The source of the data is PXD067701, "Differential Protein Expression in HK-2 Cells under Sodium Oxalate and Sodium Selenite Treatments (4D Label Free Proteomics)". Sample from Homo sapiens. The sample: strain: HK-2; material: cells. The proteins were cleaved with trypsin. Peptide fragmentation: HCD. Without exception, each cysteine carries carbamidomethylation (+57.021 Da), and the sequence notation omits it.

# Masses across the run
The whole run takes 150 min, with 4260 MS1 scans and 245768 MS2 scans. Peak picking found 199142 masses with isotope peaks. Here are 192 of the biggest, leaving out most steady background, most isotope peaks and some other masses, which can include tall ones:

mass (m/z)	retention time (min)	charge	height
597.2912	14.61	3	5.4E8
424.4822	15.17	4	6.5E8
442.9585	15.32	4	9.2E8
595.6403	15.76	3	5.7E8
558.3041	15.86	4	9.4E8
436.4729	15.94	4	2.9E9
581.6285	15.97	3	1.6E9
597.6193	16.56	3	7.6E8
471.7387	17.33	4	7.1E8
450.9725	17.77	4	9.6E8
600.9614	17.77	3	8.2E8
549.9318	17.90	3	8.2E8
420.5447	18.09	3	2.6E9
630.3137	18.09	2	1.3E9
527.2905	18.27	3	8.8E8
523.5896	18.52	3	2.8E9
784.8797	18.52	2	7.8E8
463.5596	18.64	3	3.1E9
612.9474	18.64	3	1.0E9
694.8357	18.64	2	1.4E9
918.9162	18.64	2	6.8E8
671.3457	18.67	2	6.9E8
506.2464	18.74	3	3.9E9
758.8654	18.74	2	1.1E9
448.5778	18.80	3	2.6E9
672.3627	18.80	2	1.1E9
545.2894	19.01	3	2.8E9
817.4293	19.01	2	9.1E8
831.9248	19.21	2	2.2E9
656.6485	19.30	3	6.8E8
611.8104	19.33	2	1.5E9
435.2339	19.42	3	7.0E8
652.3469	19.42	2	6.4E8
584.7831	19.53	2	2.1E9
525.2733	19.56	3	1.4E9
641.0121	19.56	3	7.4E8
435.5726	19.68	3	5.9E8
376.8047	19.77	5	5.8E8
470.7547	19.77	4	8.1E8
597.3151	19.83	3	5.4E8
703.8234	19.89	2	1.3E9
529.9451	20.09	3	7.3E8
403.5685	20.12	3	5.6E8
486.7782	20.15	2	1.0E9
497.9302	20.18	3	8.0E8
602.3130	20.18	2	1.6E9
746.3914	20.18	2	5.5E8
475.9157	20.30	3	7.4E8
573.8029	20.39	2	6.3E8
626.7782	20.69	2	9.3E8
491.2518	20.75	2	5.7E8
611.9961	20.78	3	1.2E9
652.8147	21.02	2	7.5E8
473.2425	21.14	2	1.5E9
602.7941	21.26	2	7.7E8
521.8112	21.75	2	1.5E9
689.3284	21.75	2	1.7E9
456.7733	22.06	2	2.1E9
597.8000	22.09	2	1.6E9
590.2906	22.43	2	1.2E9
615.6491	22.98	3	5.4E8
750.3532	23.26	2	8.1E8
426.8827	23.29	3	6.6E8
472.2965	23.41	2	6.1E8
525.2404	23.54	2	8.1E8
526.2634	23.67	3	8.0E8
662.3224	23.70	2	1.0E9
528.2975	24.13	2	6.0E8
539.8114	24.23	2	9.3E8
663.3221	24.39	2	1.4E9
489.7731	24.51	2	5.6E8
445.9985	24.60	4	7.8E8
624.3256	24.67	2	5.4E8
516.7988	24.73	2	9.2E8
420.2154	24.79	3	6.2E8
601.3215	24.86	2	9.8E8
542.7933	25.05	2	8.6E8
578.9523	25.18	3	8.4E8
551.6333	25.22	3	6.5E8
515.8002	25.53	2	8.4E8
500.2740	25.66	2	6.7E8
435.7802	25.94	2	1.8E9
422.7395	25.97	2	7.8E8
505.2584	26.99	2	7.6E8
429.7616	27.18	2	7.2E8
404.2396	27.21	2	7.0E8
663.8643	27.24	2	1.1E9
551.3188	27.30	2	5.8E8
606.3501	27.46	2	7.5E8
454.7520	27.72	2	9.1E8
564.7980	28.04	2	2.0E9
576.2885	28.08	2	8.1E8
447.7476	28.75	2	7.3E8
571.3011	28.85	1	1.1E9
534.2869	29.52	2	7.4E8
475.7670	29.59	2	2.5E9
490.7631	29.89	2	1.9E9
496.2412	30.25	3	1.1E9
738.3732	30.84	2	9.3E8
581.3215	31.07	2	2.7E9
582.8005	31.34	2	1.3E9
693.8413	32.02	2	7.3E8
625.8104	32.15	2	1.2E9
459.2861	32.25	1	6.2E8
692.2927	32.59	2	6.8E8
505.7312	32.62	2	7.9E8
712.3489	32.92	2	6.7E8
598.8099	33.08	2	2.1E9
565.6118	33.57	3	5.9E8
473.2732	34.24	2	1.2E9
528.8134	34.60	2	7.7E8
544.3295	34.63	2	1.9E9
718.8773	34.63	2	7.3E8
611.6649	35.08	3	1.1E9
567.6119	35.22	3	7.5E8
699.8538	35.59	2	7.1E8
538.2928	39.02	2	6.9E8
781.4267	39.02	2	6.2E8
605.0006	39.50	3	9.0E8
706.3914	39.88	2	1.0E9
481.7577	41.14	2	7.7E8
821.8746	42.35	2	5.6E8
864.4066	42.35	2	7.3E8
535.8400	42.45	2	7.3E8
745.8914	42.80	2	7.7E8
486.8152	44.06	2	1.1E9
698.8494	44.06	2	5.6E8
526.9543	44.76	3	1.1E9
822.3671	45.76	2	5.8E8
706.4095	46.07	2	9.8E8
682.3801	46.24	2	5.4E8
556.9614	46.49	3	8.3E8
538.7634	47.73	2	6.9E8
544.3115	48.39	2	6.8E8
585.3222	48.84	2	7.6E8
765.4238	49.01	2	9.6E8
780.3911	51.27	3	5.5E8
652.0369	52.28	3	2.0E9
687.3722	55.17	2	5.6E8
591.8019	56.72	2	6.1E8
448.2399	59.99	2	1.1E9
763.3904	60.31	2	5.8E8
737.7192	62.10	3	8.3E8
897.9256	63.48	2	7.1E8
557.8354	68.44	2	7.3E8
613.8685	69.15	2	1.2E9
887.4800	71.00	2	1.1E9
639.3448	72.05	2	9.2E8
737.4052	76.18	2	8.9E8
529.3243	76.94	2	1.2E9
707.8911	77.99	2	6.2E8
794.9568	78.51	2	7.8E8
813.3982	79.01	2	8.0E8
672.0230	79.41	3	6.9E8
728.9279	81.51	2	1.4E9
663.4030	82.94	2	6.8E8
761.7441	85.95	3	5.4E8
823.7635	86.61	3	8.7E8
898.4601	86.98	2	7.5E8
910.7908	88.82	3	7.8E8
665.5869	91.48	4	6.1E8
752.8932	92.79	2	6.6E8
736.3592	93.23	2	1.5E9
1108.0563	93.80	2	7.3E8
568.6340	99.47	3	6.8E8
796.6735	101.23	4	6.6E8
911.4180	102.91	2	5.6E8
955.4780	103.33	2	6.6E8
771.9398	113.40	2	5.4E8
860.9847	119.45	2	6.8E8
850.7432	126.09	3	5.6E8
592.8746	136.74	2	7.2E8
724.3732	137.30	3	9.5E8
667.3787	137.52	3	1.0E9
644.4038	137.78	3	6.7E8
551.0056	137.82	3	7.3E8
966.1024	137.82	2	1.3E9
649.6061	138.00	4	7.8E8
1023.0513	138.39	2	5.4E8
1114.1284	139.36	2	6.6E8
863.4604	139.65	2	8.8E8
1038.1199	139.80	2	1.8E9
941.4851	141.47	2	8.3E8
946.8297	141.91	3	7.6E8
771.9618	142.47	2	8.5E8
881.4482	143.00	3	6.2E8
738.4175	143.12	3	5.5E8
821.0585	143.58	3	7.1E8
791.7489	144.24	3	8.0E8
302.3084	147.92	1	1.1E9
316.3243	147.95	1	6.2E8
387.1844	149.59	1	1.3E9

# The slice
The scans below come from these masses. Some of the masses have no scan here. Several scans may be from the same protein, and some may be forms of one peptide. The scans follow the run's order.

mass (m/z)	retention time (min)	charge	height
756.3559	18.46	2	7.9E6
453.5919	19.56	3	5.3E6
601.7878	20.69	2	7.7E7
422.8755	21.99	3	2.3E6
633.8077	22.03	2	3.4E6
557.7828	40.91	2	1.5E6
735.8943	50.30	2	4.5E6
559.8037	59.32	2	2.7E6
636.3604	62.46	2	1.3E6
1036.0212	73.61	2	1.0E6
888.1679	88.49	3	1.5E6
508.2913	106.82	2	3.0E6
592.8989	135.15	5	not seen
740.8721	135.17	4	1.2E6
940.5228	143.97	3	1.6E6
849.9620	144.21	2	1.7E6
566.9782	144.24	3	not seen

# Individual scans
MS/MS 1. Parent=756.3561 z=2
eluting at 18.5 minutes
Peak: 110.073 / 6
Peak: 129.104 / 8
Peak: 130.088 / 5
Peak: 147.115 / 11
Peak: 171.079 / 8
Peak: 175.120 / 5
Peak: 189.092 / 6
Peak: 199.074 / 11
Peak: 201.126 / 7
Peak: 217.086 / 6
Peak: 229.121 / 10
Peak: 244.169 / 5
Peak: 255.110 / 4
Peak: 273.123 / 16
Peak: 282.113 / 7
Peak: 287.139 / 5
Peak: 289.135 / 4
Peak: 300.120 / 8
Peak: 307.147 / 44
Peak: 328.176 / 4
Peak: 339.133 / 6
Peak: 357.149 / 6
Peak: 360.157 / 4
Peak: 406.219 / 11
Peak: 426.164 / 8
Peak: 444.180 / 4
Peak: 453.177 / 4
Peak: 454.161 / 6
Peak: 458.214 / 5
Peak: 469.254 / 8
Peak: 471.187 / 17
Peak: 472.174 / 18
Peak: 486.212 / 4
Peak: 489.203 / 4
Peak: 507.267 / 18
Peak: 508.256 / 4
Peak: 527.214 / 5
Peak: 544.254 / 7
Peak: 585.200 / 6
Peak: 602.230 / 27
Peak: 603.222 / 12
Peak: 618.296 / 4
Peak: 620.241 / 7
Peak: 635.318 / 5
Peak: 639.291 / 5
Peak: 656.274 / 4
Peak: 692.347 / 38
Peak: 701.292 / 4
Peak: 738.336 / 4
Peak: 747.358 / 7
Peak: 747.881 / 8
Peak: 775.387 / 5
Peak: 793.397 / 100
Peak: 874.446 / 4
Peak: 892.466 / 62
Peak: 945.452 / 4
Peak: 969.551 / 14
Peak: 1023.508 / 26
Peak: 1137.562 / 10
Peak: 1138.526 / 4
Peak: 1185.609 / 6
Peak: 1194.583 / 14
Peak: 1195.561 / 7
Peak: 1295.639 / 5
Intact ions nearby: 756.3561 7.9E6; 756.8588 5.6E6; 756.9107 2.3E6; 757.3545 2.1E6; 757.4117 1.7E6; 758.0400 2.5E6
Proposed peptides:
#1 ESTGNMVTGQTVCK (prob. 99%)
From: Condensin complex subunit 1 (NCAPD2, Q15021)
Matched peaks: {"129.10": "y_1-H2O", "130.09": "y_1-NH3", "147.12": "y_1", "189.09": "a_2", "199.07": "b_2-H2O", "201.13": "int. VT", "217.09": "b_2", "255.11": "int. TGN-H2O", "273.12": "int. TGN", "287.14": "int. TGQ", "289.14": "y_2-H2O", "300.12": "b_3-H2O", "307.15": "y_2", "357.15": "b_4-H2O", "360.16": "int. STGN", "406.22": "y_3", "471.19": "b_5-H2O", "472.17": "b_5-NH3", "489.20": "b_5", "507.27": "y_4", "602.23": "b_6-H2O", "603.22": "b_6-NH3", "618.30": "y_5-NH3", "620.24": "b_6", "635.32": "y_5", "692.35": "y_6", "701.29": "b_7-H2O", "747.36": "p-H2O²⁺", "775.39": "y_7-H2O", "793.40": "y_7", "874.45": "y_8-H2O", "892.47": "y_8", "1023.51": "y_9", "1137.56": "y_10", "1194.58": "y_11", "1295.64": "y_12"}

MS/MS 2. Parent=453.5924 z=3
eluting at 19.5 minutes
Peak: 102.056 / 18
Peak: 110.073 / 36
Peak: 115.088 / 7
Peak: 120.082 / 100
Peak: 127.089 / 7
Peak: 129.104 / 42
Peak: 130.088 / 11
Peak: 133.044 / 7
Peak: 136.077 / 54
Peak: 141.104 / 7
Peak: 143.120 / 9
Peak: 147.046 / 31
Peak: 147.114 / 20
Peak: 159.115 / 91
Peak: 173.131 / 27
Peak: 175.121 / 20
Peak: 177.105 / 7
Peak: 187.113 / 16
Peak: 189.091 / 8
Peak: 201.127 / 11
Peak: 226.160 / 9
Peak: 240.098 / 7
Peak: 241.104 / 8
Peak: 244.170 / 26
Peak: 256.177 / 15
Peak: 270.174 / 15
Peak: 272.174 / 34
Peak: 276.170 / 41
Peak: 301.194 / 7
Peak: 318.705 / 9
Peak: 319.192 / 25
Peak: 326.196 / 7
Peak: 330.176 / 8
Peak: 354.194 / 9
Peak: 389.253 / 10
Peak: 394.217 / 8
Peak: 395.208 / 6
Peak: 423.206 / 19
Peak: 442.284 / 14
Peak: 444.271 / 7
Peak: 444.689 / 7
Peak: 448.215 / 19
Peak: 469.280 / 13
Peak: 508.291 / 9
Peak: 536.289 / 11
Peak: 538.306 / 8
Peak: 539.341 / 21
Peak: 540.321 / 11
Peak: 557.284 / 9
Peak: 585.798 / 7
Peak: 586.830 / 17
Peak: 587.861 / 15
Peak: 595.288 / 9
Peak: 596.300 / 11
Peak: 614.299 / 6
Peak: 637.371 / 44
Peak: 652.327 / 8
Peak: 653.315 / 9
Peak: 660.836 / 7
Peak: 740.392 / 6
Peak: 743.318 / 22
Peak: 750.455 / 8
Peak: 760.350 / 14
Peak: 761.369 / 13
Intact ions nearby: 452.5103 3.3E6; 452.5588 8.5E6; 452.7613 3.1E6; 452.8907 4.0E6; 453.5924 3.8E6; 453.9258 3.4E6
Proposed peptides:
#1 SVPSTHLPAGPAPK (prob. 99%)
From: Charged multivesicular body protein 4a (CHMP4A, Q9BY43)
Matched peaks: {"110.07": "immonium H", "129.10": "y_1-H2O", "130.09": "y_1-NH3", "147.11": "y_1", "159.12": "a_2", "187.11": "b_2", "244.17": "y_2", "319.19": "y_7²⁺", "423.21": "int. PSTH", "444.27": "y_9²⁺", "469.28": "y_5", "536.29": "int. PSTHL", "538.31": "y_11²⁺", "540.32": "y_6", "586.83": "y_12²⁺", "637.37": "y_7", "750.46": "y_8"}

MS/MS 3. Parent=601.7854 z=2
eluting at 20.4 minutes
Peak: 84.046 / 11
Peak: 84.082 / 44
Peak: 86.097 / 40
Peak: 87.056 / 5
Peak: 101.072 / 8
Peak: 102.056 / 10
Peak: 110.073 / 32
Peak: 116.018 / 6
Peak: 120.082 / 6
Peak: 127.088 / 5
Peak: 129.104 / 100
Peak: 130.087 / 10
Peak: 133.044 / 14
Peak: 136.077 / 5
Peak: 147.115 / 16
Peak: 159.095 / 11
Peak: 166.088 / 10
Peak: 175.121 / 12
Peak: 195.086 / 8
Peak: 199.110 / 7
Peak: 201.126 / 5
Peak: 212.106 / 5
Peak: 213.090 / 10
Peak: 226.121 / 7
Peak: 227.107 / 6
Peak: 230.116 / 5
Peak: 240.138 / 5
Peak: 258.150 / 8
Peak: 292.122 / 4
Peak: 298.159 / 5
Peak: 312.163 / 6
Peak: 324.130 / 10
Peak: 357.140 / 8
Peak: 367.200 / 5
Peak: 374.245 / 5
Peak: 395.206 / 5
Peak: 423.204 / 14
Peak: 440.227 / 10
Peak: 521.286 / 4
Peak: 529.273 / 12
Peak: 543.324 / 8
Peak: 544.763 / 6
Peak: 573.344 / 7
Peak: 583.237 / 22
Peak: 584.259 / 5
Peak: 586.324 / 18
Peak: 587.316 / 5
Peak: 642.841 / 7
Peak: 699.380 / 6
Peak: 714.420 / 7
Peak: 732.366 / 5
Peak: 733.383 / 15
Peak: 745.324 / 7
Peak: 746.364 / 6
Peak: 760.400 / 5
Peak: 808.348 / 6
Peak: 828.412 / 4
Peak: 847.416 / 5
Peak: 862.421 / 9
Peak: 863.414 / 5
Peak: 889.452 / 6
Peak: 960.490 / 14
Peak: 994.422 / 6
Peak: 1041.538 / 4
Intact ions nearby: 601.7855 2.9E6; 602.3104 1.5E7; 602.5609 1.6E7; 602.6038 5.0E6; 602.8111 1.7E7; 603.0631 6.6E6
Proposed peptides:
#1 NPEECADVLR (prob. 80%)
#2 other (prob. 20%)
From: WD repeat-containing protein 11 (WDR11, Q9BZH6), if the peptide is right
Matched peaks: {"84.05": "immonium E-H2O", "86.10": "immonium L/I", "87.06": "a_1", "102.06": "immonium E", "133.04": "immonium C(cam)", "175.12": "y_1", "212.11": "b_2", "423.20": "y_7-NH3²⁺", "544.76": "y_9²⁺", "573.34": "y_5", "733.38": "y_6", "862.42": "y_7"}

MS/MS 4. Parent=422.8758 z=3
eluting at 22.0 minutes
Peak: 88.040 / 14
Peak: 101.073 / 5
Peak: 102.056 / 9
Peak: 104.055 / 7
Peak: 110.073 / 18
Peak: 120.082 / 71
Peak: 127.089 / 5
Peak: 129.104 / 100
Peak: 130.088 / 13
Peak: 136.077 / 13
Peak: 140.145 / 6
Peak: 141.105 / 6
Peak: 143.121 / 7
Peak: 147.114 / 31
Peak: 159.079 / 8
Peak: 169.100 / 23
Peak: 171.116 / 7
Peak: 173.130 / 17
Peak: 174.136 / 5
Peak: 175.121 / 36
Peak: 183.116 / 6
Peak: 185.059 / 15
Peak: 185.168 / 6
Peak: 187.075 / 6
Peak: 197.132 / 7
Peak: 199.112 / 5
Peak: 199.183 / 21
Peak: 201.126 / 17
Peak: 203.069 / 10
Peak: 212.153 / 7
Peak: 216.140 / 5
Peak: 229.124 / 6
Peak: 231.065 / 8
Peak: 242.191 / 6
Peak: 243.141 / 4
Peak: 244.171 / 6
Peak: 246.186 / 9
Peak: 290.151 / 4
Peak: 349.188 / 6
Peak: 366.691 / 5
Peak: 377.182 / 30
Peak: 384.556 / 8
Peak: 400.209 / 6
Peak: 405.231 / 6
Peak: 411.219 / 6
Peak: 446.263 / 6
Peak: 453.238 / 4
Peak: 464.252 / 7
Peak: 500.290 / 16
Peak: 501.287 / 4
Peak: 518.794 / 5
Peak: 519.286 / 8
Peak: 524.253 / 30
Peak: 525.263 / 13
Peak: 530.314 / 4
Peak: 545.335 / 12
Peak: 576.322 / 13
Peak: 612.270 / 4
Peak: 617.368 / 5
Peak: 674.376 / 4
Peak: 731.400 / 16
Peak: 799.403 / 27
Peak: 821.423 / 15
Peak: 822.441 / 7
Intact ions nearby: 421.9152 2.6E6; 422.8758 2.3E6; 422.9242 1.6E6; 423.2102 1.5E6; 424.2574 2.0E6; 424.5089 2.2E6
Proposed peptides:
#1 DDSKPSLFSDR (prob. 99%)
From: Runt-related transcription factor 2 (RUNX2, Q13950)
Matched peaks: {"88.04": "a_1", "120.08": "immonium F", "175.12": "y_1", "203.07": "a_2", "231.07": "b_2", "290.15": "y_2", "377.18": "y_3", "411.22": "y_7²⁺", "524.25": "y_4", "612.27": "b_6-H2O", "821.42": "y_7"}

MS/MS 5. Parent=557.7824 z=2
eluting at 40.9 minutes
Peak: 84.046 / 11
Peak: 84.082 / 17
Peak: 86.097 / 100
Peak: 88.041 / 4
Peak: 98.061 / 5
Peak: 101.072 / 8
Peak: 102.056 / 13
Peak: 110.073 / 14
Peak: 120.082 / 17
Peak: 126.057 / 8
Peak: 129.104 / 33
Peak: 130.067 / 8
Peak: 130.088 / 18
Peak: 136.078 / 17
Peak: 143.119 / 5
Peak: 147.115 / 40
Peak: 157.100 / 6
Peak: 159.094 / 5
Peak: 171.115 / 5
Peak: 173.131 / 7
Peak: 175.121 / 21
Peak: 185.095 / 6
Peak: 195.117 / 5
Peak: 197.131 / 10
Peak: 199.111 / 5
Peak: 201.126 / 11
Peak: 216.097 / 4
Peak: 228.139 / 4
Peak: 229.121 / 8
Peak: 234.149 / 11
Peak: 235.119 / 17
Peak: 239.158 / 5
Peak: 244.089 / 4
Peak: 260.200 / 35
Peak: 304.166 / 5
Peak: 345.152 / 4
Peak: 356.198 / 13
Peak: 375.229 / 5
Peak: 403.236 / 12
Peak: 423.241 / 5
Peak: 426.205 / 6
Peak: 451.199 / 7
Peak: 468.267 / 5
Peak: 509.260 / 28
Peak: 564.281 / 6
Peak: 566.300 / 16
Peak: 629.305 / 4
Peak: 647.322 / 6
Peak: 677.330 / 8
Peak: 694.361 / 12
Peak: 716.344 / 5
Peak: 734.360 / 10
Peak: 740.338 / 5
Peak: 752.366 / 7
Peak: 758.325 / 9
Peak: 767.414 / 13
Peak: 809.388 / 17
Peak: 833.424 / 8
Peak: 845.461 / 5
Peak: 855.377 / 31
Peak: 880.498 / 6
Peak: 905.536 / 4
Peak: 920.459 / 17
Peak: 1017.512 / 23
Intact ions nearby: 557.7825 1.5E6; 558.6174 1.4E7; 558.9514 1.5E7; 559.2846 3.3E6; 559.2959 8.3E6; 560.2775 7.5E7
Proposed peptides:
#1 PPSGSWQDLK (prob. 90%)
From: Serine/arginine-rich splicing factor 1 (SRSF1, Q07955) (or a close relative)
Matched peaks: {"84.05": "immonium Q-NH3", "84.08": "immonium K-NH3", "86.10": "immonium L/I", "88.04": "immonium D", "101.07": "immonium Q", "129.10": "y_1-H2O", "130.09": "y_1-NH3", "147.12": "y_1", "157.10": "int. PS-CO", "159.09": "immonium W", "185.10": "int. PS", "195.12": "b_2", "201.13": "int. DL-CO", "229.12": "int. DL", "260.20": "y_2", "375.23": "y_3", "426.21": "b_5", "509.26": "y_9²⁺", "833.42": "y_7", "855.38": "b_8", "920.46": "y_8", "1017.51": "y_9"}

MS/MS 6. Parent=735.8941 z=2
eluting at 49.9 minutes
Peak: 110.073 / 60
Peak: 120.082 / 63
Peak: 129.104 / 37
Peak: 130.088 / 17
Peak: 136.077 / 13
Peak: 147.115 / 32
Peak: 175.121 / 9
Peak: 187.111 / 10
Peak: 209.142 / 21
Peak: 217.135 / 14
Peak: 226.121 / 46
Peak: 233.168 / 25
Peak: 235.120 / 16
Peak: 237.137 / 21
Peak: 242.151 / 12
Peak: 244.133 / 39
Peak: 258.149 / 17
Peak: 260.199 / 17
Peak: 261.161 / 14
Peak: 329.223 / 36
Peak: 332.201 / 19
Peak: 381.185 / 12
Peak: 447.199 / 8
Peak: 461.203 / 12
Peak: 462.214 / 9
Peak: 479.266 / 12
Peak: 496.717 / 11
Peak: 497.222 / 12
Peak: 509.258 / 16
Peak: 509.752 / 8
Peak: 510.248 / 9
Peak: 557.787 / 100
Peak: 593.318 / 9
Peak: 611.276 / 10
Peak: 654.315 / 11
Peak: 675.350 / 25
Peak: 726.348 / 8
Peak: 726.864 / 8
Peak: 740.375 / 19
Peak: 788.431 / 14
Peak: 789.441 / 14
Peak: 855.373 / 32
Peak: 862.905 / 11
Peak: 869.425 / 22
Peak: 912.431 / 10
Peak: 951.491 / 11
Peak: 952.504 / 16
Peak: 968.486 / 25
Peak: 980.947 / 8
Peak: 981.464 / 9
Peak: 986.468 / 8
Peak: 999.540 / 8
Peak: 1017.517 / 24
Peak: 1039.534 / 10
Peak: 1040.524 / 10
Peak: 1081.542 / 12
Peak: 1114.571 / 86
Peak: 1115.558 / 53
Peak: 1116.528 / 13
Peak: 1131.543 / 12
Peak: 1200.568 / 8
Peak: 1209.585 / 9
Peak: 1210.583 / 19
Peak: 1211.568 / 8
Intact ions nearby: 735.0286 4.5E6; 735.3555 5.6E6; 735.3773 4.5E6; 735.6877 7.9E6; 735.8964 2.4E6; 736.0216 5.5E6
Compared with scan 5, the neutral mass is about 356.22 Da heavier. Shared peaks include that scan's y_1, y_2, y_9 and y_9²⁺.
Proposed peptides:
#1 VSGLPPSGSWQDLK (prob. 99%)
From: Serine/arginine-rich splicing factor 1 (SRSF1, Q07955) (or a close relative)
Matched peaks: {"129.10": "y_1-H2O", "130.09": "y_1-NH3", "147.12": "y_1", "187.11": "b_2", "226.12": "b_3-H2O", "244.13": "b_3", "258.15": "int. SGL", "260.20": "y_2", "509.26": "y_9²⁺", "557.79": "y_10²⁺", "968.49": "b_10", "1017.52": "y_9", "1114.57": "y_10", "1211.57": "b_12"}

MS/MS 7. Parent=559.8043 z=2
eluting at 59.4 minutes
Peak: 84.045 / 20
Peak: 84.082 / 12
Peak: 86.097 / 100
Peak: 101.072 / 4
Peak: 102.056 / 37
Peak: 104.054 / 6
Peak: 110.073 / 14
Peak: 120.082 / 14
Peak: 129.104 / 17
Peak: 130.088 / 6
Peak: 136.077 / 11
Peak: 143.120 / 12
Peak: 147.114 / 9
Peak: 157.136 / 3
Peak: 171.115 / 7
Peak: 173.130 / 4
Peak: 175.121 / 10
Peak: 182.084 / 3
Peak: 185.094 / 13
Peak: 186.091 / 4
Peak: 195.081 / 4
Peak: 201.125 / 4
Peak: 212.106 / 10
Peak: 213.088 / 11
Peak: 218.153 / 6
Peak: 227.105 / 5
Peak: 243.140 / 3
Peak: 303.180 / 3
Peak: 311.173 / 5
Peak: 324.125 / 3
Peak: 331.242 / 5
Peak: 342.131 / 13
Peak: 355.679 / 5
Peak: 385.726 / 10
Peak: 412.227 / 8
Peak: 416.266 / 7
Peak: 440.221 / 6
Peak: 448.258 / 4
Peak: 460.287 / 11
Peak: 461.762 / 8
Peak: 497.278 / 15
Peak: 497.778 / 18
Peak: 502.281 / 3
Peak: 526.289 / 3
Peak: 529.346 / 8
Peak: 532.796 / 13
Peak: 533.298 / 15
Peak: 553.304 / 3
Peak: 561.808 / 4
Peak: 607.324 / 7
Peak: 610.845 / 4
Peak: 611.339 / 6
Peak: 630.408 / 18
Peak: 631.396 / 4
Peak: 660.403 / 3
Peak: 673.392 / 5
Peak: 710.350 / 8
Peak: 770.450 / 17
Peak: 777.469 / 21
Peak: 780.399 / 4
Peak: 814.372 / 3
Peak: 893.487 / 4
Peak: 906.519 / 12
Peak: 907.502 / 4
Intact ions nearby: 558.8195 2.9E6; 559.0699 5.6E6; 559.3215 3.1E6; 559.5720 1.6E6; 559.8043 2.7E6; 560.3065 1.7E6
Proposed peptides:
#1 DPEFTLLQR (prob. 99%)
From: WD repeat-containing protein 11 (WDR11, Q9BZH6)
Matched peaks: {"84.05": "immonium E-H2O", "86.10": "immonium L/I", "101.07": "immonium Q", "102.06": "immonium E", "120.08": "immonium F", "175.12": "y_1", "185.09": "a_2", "195.08": "b_2-H2O", "213.09": "b_2", "303.18": "y_2", "324.13": "b_3-H2O", "342.13": "b_3", "416.27": "y_3", "502.28": "y_8²⁺", "529.35": "y_4", "630.41": "y_5", "777.47": "y_6", "906.52": "y_7"}

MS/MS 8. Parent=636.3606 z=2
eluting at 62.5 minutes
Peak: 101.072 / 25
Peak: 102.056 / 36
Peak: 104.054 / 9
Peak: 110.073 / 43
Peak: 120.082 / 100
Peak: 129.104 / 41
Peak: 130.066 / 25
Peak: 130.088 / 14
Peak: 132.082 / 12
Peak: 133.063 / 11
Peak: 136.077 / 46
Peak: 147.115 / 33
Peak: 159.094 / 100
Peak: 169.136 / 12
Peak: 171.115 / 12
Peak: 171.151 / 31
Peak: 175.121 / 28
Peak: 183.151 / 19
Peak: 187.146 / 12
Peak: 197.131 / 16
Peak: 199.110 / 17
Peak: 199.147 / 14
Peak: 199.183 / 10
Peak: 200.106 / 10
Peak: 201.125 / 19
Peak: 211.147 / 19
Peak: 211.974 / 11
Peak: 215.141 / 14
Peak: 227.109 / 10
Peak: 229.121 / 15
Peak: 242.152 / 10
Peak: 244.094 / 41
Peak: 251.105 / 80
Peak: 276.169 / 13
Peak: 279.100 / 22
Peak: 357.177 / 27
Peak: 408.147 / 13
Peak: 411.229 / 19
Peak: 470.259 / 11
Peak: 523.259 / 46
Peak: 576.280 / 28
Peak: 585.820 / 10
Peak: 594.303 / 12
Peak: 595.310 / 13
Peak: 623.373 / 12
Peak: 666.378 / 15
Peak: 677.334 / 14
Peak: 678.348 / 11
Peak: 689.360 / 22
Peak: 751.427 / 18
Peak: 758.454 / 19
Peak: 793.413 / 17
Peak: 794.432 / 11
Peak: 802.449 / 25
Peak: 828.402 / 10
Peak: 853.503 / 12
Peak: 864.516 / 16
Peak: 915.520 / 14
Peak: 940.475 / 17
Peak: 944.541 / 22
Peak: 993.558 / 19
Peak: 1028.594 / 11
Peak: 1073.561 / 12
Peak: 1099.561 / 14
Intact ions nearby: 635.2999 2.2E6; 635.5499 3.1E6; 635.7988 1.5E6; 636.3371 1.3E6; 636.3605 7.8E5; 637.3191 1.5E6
Proposed peptides:
#1 DQLLLLGQTDR (prob. 85%)
#2 other (prob. 15%)
From: WD repeat-containing protein 11 (WDR11, Q9BZH6)
Matched peaks: {"101.07": "immonium Q", "175.12": "y_1", "244.09": "b_2", "357.18": "b_3", "470.26": "b_4", "576.28": "y_5", "689.36": "y_6", "802.45": "y_7", "915.52": "y_8", "1028.59": "y_9"}

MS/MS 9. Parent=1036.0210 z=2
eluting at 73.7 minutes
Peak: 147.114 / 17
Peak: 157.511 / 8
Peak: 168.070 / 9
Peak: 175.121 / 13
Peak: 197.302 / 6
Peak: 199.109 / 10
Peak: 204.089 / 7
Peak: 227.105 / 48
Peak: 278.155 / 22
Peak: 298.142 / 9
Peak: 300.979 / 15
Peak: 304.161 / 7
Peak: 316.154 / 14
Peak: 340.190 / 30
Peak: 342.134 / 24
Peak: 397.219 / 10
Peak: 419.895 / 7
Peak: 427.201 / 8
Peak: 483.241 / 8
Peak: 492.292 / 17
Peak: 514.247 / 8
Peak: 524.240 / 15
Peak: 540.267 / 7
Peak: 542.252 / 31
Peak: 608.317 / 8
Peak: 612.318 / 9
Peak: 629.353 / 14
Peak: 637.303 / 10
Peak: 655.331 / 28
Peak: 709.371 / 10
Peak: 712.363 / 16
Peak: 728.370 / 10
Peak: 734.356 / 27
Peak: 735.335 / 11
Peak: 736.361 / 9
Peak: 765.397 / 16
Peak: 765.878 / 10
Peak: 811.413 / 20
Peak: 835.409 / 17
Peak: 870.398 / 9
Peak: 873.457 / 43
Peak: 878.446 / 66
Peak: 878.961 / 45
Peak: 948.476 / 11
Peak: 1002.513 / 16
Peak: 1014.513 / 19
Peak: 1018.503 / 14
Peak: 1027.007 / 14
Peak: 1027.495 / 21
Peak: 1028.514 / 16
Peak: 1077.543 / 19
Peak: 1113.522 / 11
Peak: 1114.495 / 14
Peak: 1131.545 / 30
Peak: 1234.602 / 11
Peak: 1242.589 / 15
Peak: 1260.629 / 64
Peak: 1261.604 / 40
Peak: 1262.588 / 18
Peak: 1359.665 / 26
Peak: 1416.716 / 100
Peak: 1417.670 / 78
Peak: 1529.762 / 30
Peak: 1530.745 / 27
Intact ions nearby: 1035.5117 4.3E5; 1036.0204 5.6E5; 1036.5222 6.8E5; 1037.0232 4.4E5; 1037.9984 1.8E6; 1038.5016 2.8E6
Proposed peptides:
#1 LSDPELGVEEEPFHTIMK (prob. 99%)
From: Condensin complex subunit 1 (NCAPD2, Q15021)
Matched peaks: {"147.11": "y_1", "278.16": "y_2", "298.14": "b_3-H2O", "316.15": "b_3", "340.19": "int. PEL", "342.13": "int. DPE", "483.24": "int. PFHT", "492.29": "y_4", "524.24": "b_5-H2O", "542.25": "b_5", "612.32": "y_5-NH3", "629.35": "y_5", "655.33": "b_6", "712.36": "b_7", "765.40": "y_13²⁺", "811.41": "b_8", "873.46": "y_7", "878.45": "y_15²⁺", "1002.51": "y_8", "1027.01": "p-H2O²⁺", "1027.50": "p-NH3²⁺", "1113.52": "y_9-H2O", "1131.55": "y_9", "1242.59": "y_10-H2O", "1359.67": "y_11", "1416.72": "y_12", "1529.76": "y_13"}

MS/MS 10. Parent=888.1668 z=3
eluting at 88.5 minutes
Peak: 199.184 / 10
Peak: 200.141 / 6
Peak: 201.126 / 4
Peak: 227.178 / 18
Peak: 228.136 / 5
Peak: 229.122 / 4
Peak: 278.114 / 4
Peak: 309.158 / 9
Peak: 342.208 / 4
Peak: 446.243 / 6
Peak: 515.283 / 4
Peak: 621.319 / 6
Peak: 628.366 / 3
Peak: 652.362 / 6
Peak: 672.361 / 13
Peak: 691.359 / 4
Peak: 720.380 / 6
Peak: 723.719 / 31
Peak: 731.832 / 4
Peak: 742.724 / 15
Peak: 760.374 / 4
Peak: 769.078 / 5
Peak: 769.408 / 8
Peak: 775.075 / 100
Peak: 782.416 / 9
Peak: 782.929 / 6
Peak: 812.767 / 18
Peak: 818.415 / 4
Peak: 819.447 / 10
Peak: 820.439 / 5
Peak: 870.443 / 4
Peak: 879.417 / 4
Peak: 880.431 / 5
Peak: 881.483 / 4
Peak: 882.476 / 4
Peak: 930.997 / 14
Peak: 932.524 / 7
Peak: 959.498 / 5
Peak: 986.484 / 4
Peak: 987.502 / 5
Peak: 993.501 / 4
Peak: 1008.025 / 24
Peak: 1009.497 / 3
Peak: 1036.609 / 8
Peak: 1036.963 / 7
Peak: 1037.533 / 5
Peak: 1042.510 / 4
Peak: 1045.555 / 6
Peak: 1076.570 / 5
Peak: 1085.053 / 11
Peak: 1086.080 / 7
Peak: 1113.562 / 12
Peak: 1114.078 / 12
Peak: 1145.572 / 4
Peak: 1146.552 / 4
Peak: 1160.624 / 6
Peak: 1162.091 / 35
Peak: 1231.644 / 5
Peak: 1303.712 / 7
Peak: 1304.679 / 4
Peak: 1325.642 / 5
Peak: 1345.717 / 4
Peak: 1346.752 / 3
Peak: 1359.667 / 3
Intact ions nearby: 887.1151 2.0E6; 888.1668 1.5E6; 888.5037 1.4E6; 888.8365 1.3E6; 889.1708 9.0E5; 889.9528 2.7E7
Proposed peptides:
#1 ILLPGPGPGPAEPVASGPRPWAEQLR (prob. 90%)
From: Serine/threonine-protein kinase N3 (PKN3, Q6P5Z2)
Matched peaks: {"199.18": "a_2", "227.18": "b_2", "782.42": "y_14²⁺", "812.77": "y_24³⁺", "882.48": "y_16²⁺", "931.00": "y_17²⁺", "959.50": "y_18²⁺", "1008.03": "y_19²⁺", "1076.57": "y_21-NH3²⁺", "1085.05": "y_21²⁺", "1113.56": "y_22²⁺", "1162.09": "y_23²⁺"}

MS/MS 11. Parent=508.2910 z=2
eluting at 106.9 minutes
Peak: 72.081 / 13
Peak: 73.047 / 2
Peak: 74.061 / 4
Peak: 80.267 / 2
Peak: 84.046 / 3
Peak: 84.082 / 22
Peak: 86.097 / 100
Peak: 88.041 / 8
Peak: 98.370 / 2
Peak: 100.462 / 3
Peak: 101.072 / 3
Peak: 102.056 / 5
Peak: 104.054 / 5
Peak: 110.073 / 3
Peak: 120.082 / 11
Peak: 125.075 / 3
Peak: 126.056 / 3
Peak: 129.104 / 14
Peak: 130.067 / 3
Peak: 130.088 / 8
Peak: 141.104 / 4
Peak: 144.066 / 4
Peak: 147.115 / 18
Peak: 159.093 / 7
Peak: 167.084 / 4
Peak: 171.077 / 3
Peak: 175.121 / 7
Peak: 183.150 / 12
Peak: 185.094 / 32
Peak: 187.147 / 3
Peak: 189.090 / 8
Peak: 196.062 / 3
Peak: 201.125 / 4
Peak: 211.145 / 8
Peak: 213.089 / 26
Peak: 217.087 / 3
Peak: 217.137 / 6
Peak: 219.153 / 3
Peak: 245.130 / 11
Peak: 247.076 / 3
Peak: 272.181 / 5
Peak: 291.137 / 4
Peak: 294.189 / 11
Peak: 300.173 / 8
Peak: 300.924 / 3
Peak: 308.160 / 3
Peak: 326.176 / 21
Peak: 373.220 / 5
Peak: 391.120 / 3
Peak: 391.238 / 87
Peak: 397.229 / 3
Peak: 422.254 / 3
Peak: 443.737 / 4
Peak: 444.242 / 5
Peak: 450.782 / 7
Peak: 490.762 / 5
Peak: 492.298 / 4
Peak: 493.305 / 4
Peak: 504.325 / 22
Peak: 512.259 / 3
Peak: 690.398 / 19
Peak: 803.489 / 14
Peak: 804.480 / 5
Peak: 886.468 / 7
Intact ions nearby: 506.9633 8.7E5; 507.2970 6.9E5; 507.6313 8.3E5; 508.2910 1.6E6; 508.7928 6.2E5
Proposed peptides:
#1 DPLWIPFK (prob. 99%)
From: Condensin complex subunit 1 (NCAPD2, Q15021)
Matched peaks: {"84.08": "immonium K-NH3", "86.10": "immonium L/I", "88.04": "a_1", "120.08": "immonium F", "129.10": "y_1-H2O", "130.09": "y_1-NH3", "147.12": "y_1", "159.09": "immonium W", "183.15": "int. PL-CO", "185.09": "a_2", "211.15": "int. PL", "213.09": "b_2", "217.14": "int. PF-CO", "245.13": "int. PF", "272.18": "int. LW-CO", "294.19": "y_2", "300.17": "int. LW", "308.16": "b_3-H2O", "326.18": "b_3", "391.24": "y_3", "397.23": "int. PLW", "450.78": "y_7²⁺", "504.33": "y_4", "512.26": "b_4", "690.40": "y_5", "803.49": "y_6"}

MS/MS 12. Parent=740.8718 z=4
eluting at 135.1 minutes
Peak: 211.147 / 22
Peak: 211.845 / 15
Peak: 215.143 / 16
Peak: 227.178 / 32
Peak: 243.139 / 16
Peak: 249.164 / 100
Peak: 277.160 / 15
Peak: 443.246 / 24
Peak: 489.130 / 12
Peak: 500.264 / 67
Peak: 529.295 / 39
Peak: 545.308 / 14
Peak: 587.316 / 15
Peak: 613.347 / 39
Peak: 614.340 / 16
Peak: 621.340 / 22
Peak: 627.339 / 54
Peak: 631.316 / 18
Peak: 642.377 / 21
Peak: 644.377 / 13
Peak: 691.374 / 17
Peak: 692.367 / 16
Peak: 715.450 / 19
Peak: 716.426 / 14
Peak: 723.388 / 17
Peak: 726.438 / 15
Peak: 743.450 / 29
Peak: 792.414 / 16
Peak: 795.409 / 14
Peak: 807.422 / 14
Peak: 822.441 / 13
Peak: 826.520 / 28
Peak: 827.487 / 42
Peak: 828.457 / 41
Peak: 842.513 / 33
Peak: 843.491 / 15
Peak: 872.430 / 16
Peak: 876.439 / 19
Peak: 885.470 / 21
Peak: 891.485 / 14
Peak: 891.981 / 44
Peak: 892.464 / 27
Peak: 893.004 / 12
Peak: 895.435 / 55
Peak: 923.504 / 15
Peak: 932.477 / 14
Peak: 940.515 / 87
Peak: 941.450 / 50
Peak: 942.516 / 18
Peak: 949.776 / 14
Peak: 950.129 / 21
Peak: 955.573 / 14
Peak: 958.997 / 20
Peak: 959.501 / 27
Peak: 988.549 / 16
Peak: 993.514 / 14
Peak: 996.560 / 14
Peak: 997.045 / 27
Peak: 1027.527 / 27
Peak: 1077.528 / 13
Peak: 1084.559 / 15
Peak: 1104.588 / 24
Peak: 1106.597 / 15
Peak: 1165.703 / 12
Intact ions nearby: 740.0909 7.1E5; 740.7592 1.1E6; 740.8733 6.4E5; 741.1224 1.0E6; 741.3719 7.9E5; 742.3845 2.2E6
Proposed peptides:
#1 LYGDESELHFWTVAAHYLHSLSQEK (prob. 90%)
From: WD repeat-containing protein 11 (WDR11, Q9BZH6)
Matched peaks: {"249.16": "a_2", "277.16": "b_2", "587.32": "y_5-NH3", "691.37": "y_6", "692.37": "y_12²⁺", "792.41": "y_14²⁺", "876.44": "y_22³⁺", "885.47": "y_15²⁺", "895.44": "y_23³⁺", "923.50": "y_8-H2O", "949.78": "y_24³⁺", "959.00": "y_16²⁺", "959.50": "y_16²⁺+i", "1027.53": "y_17²⁺", "1104.59": "y_9"}

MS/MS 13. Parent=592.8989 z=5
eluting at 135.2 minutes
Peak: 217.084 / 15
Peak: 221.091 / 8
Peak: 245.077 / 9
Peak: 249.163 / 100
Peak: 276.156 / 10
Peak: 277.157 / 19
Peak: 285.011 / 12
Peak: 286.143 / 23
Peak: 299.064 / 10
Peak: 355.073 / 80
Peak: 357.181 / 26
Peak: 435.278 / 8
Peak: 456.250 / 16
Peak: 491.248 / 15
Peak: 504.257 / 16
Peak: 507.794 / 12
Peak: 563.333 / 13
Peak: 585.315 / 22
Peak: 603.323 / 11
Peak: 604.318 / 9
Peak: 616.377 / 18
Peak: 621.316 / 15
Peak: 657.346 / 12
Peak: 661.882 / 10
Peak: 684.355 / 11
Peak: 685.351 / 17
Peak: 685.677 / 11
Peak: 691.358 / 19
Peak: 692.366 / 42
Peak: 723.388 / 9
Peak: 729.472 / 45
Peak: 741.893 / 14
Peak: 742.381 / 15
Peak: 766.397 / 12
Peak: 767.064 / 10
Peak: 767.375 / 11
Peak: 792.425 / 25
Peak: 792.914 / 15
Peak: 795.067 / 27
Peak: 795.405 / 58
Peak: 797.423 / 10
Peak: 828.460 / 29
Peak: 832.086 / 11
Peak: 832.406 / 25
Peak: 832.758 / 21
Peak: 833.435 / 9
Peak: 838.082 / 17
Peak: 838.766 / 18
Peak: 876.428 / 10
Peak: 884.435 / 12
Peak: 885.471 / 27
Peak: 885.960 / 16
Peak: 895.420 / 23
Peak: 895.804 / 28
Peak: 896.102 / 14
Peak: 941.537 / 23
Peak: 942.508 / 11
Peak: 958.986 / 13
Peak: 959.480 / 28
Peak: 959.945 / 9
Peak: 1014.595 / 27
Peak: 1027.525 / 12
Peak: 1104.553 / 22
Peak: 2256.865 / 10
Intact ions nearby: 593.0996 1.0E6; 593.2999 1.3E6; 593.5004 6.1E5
The same neutral mass as scan 12, in a different charge state and at about the same time. Shared peaks include scan 12's b_2, y_6, y_12²⁺, y_14²⁺, y_16²⁺, y_17²⁺, y_22³⁺ and y_23³⁺.
Proposed peptides:
#1 LYGDESELHFWTVAAHYLHSLSQEK (prob. 99%)
From: WD repeat-containing protein 11 (WDR11, Q9BZH6)
Matched peaks: {"249.16": "a_2", "276.16": "y_2", "277.16": "b_2", "491.25": "y_4", "621.32": "y_10²⁺", "685.35": "y_17³⁺", "691.36": "y_6", "692.37": "y_12²⁺", "741.89": "y_13²⁺", "792.43": "y_14²⁺", "795.07": "y_20³⁺", "795.41": "y_20³⁺+i", "838.08": "y_21³⁺", "876.43": "y_22³⁺", "895.42": "y_23³⁺", "958.99": "y_16²⁺", "959.48": "y_16²⁺+i", "1027.53": "y_17²⁺", "1104.55": "y_9"}

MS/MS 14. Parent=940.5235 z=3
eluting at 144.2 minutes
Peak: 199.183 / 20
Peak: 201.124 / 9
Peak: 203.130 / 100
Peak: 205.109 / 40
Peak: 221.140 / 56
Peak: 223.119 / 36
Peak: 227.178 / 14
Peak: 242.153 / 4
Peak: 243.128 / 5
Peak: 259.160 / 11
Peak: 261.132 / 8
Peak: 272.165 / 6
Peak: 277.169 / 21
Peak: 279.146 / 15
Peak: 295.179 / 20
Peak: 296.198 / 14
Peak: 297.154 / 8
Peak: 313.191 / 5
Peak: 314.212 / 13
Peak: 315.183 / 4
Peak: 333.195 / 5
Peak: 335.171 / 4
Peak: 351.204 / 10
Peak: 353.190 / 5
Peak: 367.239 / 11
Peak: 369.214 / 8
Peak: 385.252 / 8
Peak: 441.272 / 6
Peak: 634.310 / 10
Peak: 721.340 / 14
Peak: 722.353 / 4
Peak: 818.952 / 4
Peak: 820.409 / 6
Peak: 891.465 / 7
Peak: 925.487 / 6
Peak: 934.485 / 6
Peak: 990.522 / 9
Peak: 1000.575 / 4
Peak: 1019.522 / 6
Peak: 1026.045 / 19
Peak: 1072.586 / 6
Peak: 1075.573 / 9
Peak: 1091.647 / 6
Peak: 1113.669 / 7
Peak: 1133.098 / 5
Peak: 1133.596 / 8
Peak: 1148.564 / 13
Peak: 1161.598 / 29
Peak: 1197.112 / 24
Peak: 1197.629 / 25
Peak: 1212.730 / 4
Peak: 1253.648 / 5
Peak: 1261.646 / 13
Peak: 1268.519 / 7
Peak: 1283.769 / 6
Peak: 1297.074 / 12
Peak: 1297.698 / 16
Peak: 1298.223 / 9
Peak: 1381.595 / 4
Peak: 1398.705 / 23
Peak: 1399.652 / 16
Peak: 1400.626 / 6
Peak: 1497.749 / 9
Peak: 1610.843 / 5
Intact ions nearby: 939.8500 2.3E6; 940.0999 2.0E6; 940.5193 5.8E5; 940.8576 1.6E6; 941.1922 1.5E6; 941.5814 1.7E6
Proposed peptides:
#1 LLSLAGDVALQQLVHLEQAVSGELCR (prob. 99%)
From: Condensin complex subunit 1 (NCAPD2, Q15021)
Matched peaks: {"199.18": "a_2", "227.18": "b_2", "242.15": "int. LAG", "272.17": "int. SLA", "296.20": "b_3-H2O", "313.19": "int. ALQ", "314.21": "b_3", "634.31": "y_5", "721.34": "y_6", "820.41": "y_7", "925.49": "y_16-NH3²⁺", "990.52": "y_17²⁺", "1000.58": "b_19²⁺", "1019.52": "y_9", "1026.05": "y_18²⁺", "1075.57": "y_19²⁺", "1133.10": "y_20²⁺", "1133.60": "y_20²⁺+i", "1148.56": "y_10", "1161.60": "y_21²⁺", "1197.11": "y_22²⁺", "1253.65": "y_23²⁺", "1261.65": "y_11", "1398.71": "y_12", "1497.75": "y_13", "1610.84": "y_14"}

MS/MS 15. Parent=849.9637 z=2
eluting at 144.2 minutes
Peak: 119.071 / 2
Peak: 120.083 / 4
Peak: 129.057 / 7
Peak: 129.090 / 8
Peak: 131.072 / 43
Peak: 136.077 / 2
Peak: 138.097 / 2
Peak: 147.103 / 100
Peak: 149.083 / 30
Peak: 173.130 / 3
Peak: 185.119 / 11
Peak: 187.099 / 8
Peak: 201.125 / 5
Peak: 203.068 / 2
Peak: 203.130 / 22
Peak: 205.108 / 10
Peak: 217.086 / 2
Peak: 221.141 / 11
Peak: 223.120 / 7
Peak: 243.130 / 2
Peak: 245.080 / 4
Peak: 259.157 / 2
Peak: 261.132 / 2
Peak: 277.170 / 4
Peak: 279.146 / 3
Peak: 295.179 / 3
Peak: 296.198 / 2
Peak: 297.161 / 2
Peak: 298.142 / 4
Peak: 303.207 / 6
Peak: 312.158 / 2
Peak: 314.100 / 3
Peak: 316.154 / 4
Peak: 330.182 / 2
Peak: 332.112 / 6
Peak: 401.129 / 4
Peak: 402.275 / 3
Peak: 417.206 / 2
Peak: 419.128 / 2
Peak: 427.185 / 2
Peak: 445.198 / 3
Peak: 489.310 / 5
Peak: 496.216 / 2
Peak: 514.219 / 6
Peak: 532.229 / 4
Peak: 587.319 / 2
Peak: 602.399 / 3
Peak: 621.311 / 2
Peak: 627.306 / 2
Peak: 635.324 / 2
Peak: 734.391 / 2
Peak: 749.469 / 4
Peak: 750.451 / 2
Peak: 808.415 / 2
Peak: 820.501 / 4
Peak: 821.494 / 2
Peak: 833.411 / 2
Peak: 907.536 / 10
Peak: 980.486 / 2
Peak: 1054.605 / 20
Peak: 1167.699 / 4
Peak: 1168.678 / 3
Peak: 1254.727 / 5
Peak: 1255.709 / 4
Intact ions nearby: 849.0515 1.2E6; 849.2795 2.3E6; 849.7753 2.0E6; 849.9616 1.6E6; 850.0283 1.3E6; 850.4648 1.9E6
Proposed peptides:
#1 LSDESIFSAFLSVVGK (prob. 99%)
From: Condensin complex subunit 1 (NCAPD2, Q15021)
Matched peaks: {"120.08": "immonium F", "173.13": "a_2", "201.13": "b_2", "298.14": "b_3-H2O", "303.21": "y_3", "314.10": "int. SDE-H2O", "316.15": "b_3", "332.11": "int. SDE", "402.28": "y_4", "417.21": "a_4", "427.19": "b_4-H2O", "445.20": "b_4", "489.31": "y_5", "514.22": "b_5-H2O", "532.23": "b_5", "602.40": "y_6", "627.31": "b_6-H2O", "749.47": "y_7", "820.50": "y_8", "907.54": "y_9", "1054.61": "y_10", "1167.70": "y_11", "1254.73": "y_12"}

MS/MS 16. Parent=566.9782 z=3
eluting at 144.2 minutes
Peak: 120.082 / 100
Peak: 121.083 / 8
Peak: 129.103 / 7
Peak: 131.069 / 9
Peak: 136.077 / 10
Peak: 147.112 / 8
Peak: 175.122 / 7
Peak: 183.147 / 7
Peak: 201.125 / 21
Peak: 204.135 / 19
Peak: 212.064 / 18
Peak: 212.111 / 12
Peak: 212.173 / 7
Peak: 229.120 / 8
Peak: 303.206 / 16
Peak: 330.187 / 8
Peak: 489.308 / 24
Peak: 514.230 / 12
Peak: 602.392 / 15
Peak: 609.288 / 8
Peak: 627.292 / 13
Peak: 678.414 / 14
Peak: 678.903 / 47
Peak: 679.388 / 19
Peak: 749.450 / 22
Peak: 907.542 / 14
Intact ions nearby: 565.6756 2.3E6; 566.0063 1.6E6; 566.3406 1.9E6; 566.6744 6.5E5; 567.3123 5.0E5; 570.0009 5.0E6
Same neutral mass as scan 15, in a different charge state and at about the same time. Shared peaks include that scan's b_2, y_3, y_5, y_6 and y_9.
Proposed peptides:
#1 LSDESIFSAFLSVVGK (prob. 99%)
From: Condensin complex subunit 1 (NCAPD2, Q15021)
Matched peaks: {"120.08": "immonium F", "129.10": "y_1-H2O", "147.11": "y_1", "201.13": "b_2", "204.14": "y_2", "303.21": "y_3", "489.31": "y_5", "602.39": "y_6", "627.29": "b_6-H2O", "749.45": "y_7", "907.54": "y_9"}

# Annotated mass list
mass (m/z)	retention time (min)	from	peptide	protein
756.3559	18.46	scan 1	ESTGNMVTGQTVCK	NCAPD2
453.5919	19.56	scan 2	SVPSTHLPAGPAPK	CHMP4A
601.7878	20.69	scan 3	NPEECADVLR (uncertain)	WDR11, if the peptide is right
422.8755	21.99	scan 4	DDSKPSLFSDR	RUNX2
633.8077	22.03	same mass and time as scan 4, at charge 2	DDSKPSLFSDR	RUNX2
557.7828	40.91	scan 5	PPSGSWQDLK	SRSF1 (or a close relative)
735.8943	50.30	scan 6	VSGLPPSGSWQDLK	SRSF1 (or a close relative)
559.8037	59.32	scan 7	DPEFTLLQR	WDR11
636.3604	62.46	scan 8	DQLLLLGQTDR	WDR11
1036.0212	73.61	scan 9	LSDPELGVEEEPFHTIMK	NCAPD2
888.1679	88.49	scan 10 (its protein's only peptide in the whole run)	ILLPGPGPGPAEPVASGPRPWAEQLR	PKN3 (rests on one peptide)
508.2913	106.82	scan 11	DPLWIPFK	NCAPD2
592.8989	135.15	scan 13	LYGDESELHFWTVAAHYLHSLSQEK	WDR11
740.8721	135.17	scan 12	LYGDESELHFWTVAAHYLHSLSQEK	WDR11
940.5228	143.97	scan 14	LLSLAGDVALQQLVHLEQAVSGELCR	NCAPD2
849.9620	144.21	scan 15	LSDESIFSAFLSVVGK	NCAPD2
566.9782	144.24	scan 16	LSDESIFSAFLSVVGK	NCAPD2

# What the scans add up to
- Scans 1, 9, 11, 14, 15 and 16: 5 peptides of Condensin complex subunit 1 (NCAPD2, Q15021). These scans cover residues 584-597, 861-868, 926-951, 1174-1191 and 1254-1269 of its 1401 residues.
- Scans 5 and 6: 2 peptides of Serine/arginine-rich splicing factor 1 (SRSF1, Q07955). These scans cover residues 125-138 of its 248 residues. Each could also come from a close relative.
- Scans 7, 8, 12 and 13: 3 peptides of WD repeat-containing protein 11 (WDR11, Q9BZH6). These scans cover residues 904-912, 919-943 and 1002-1012 of its 1224 residues. Scan 3 may belong here too.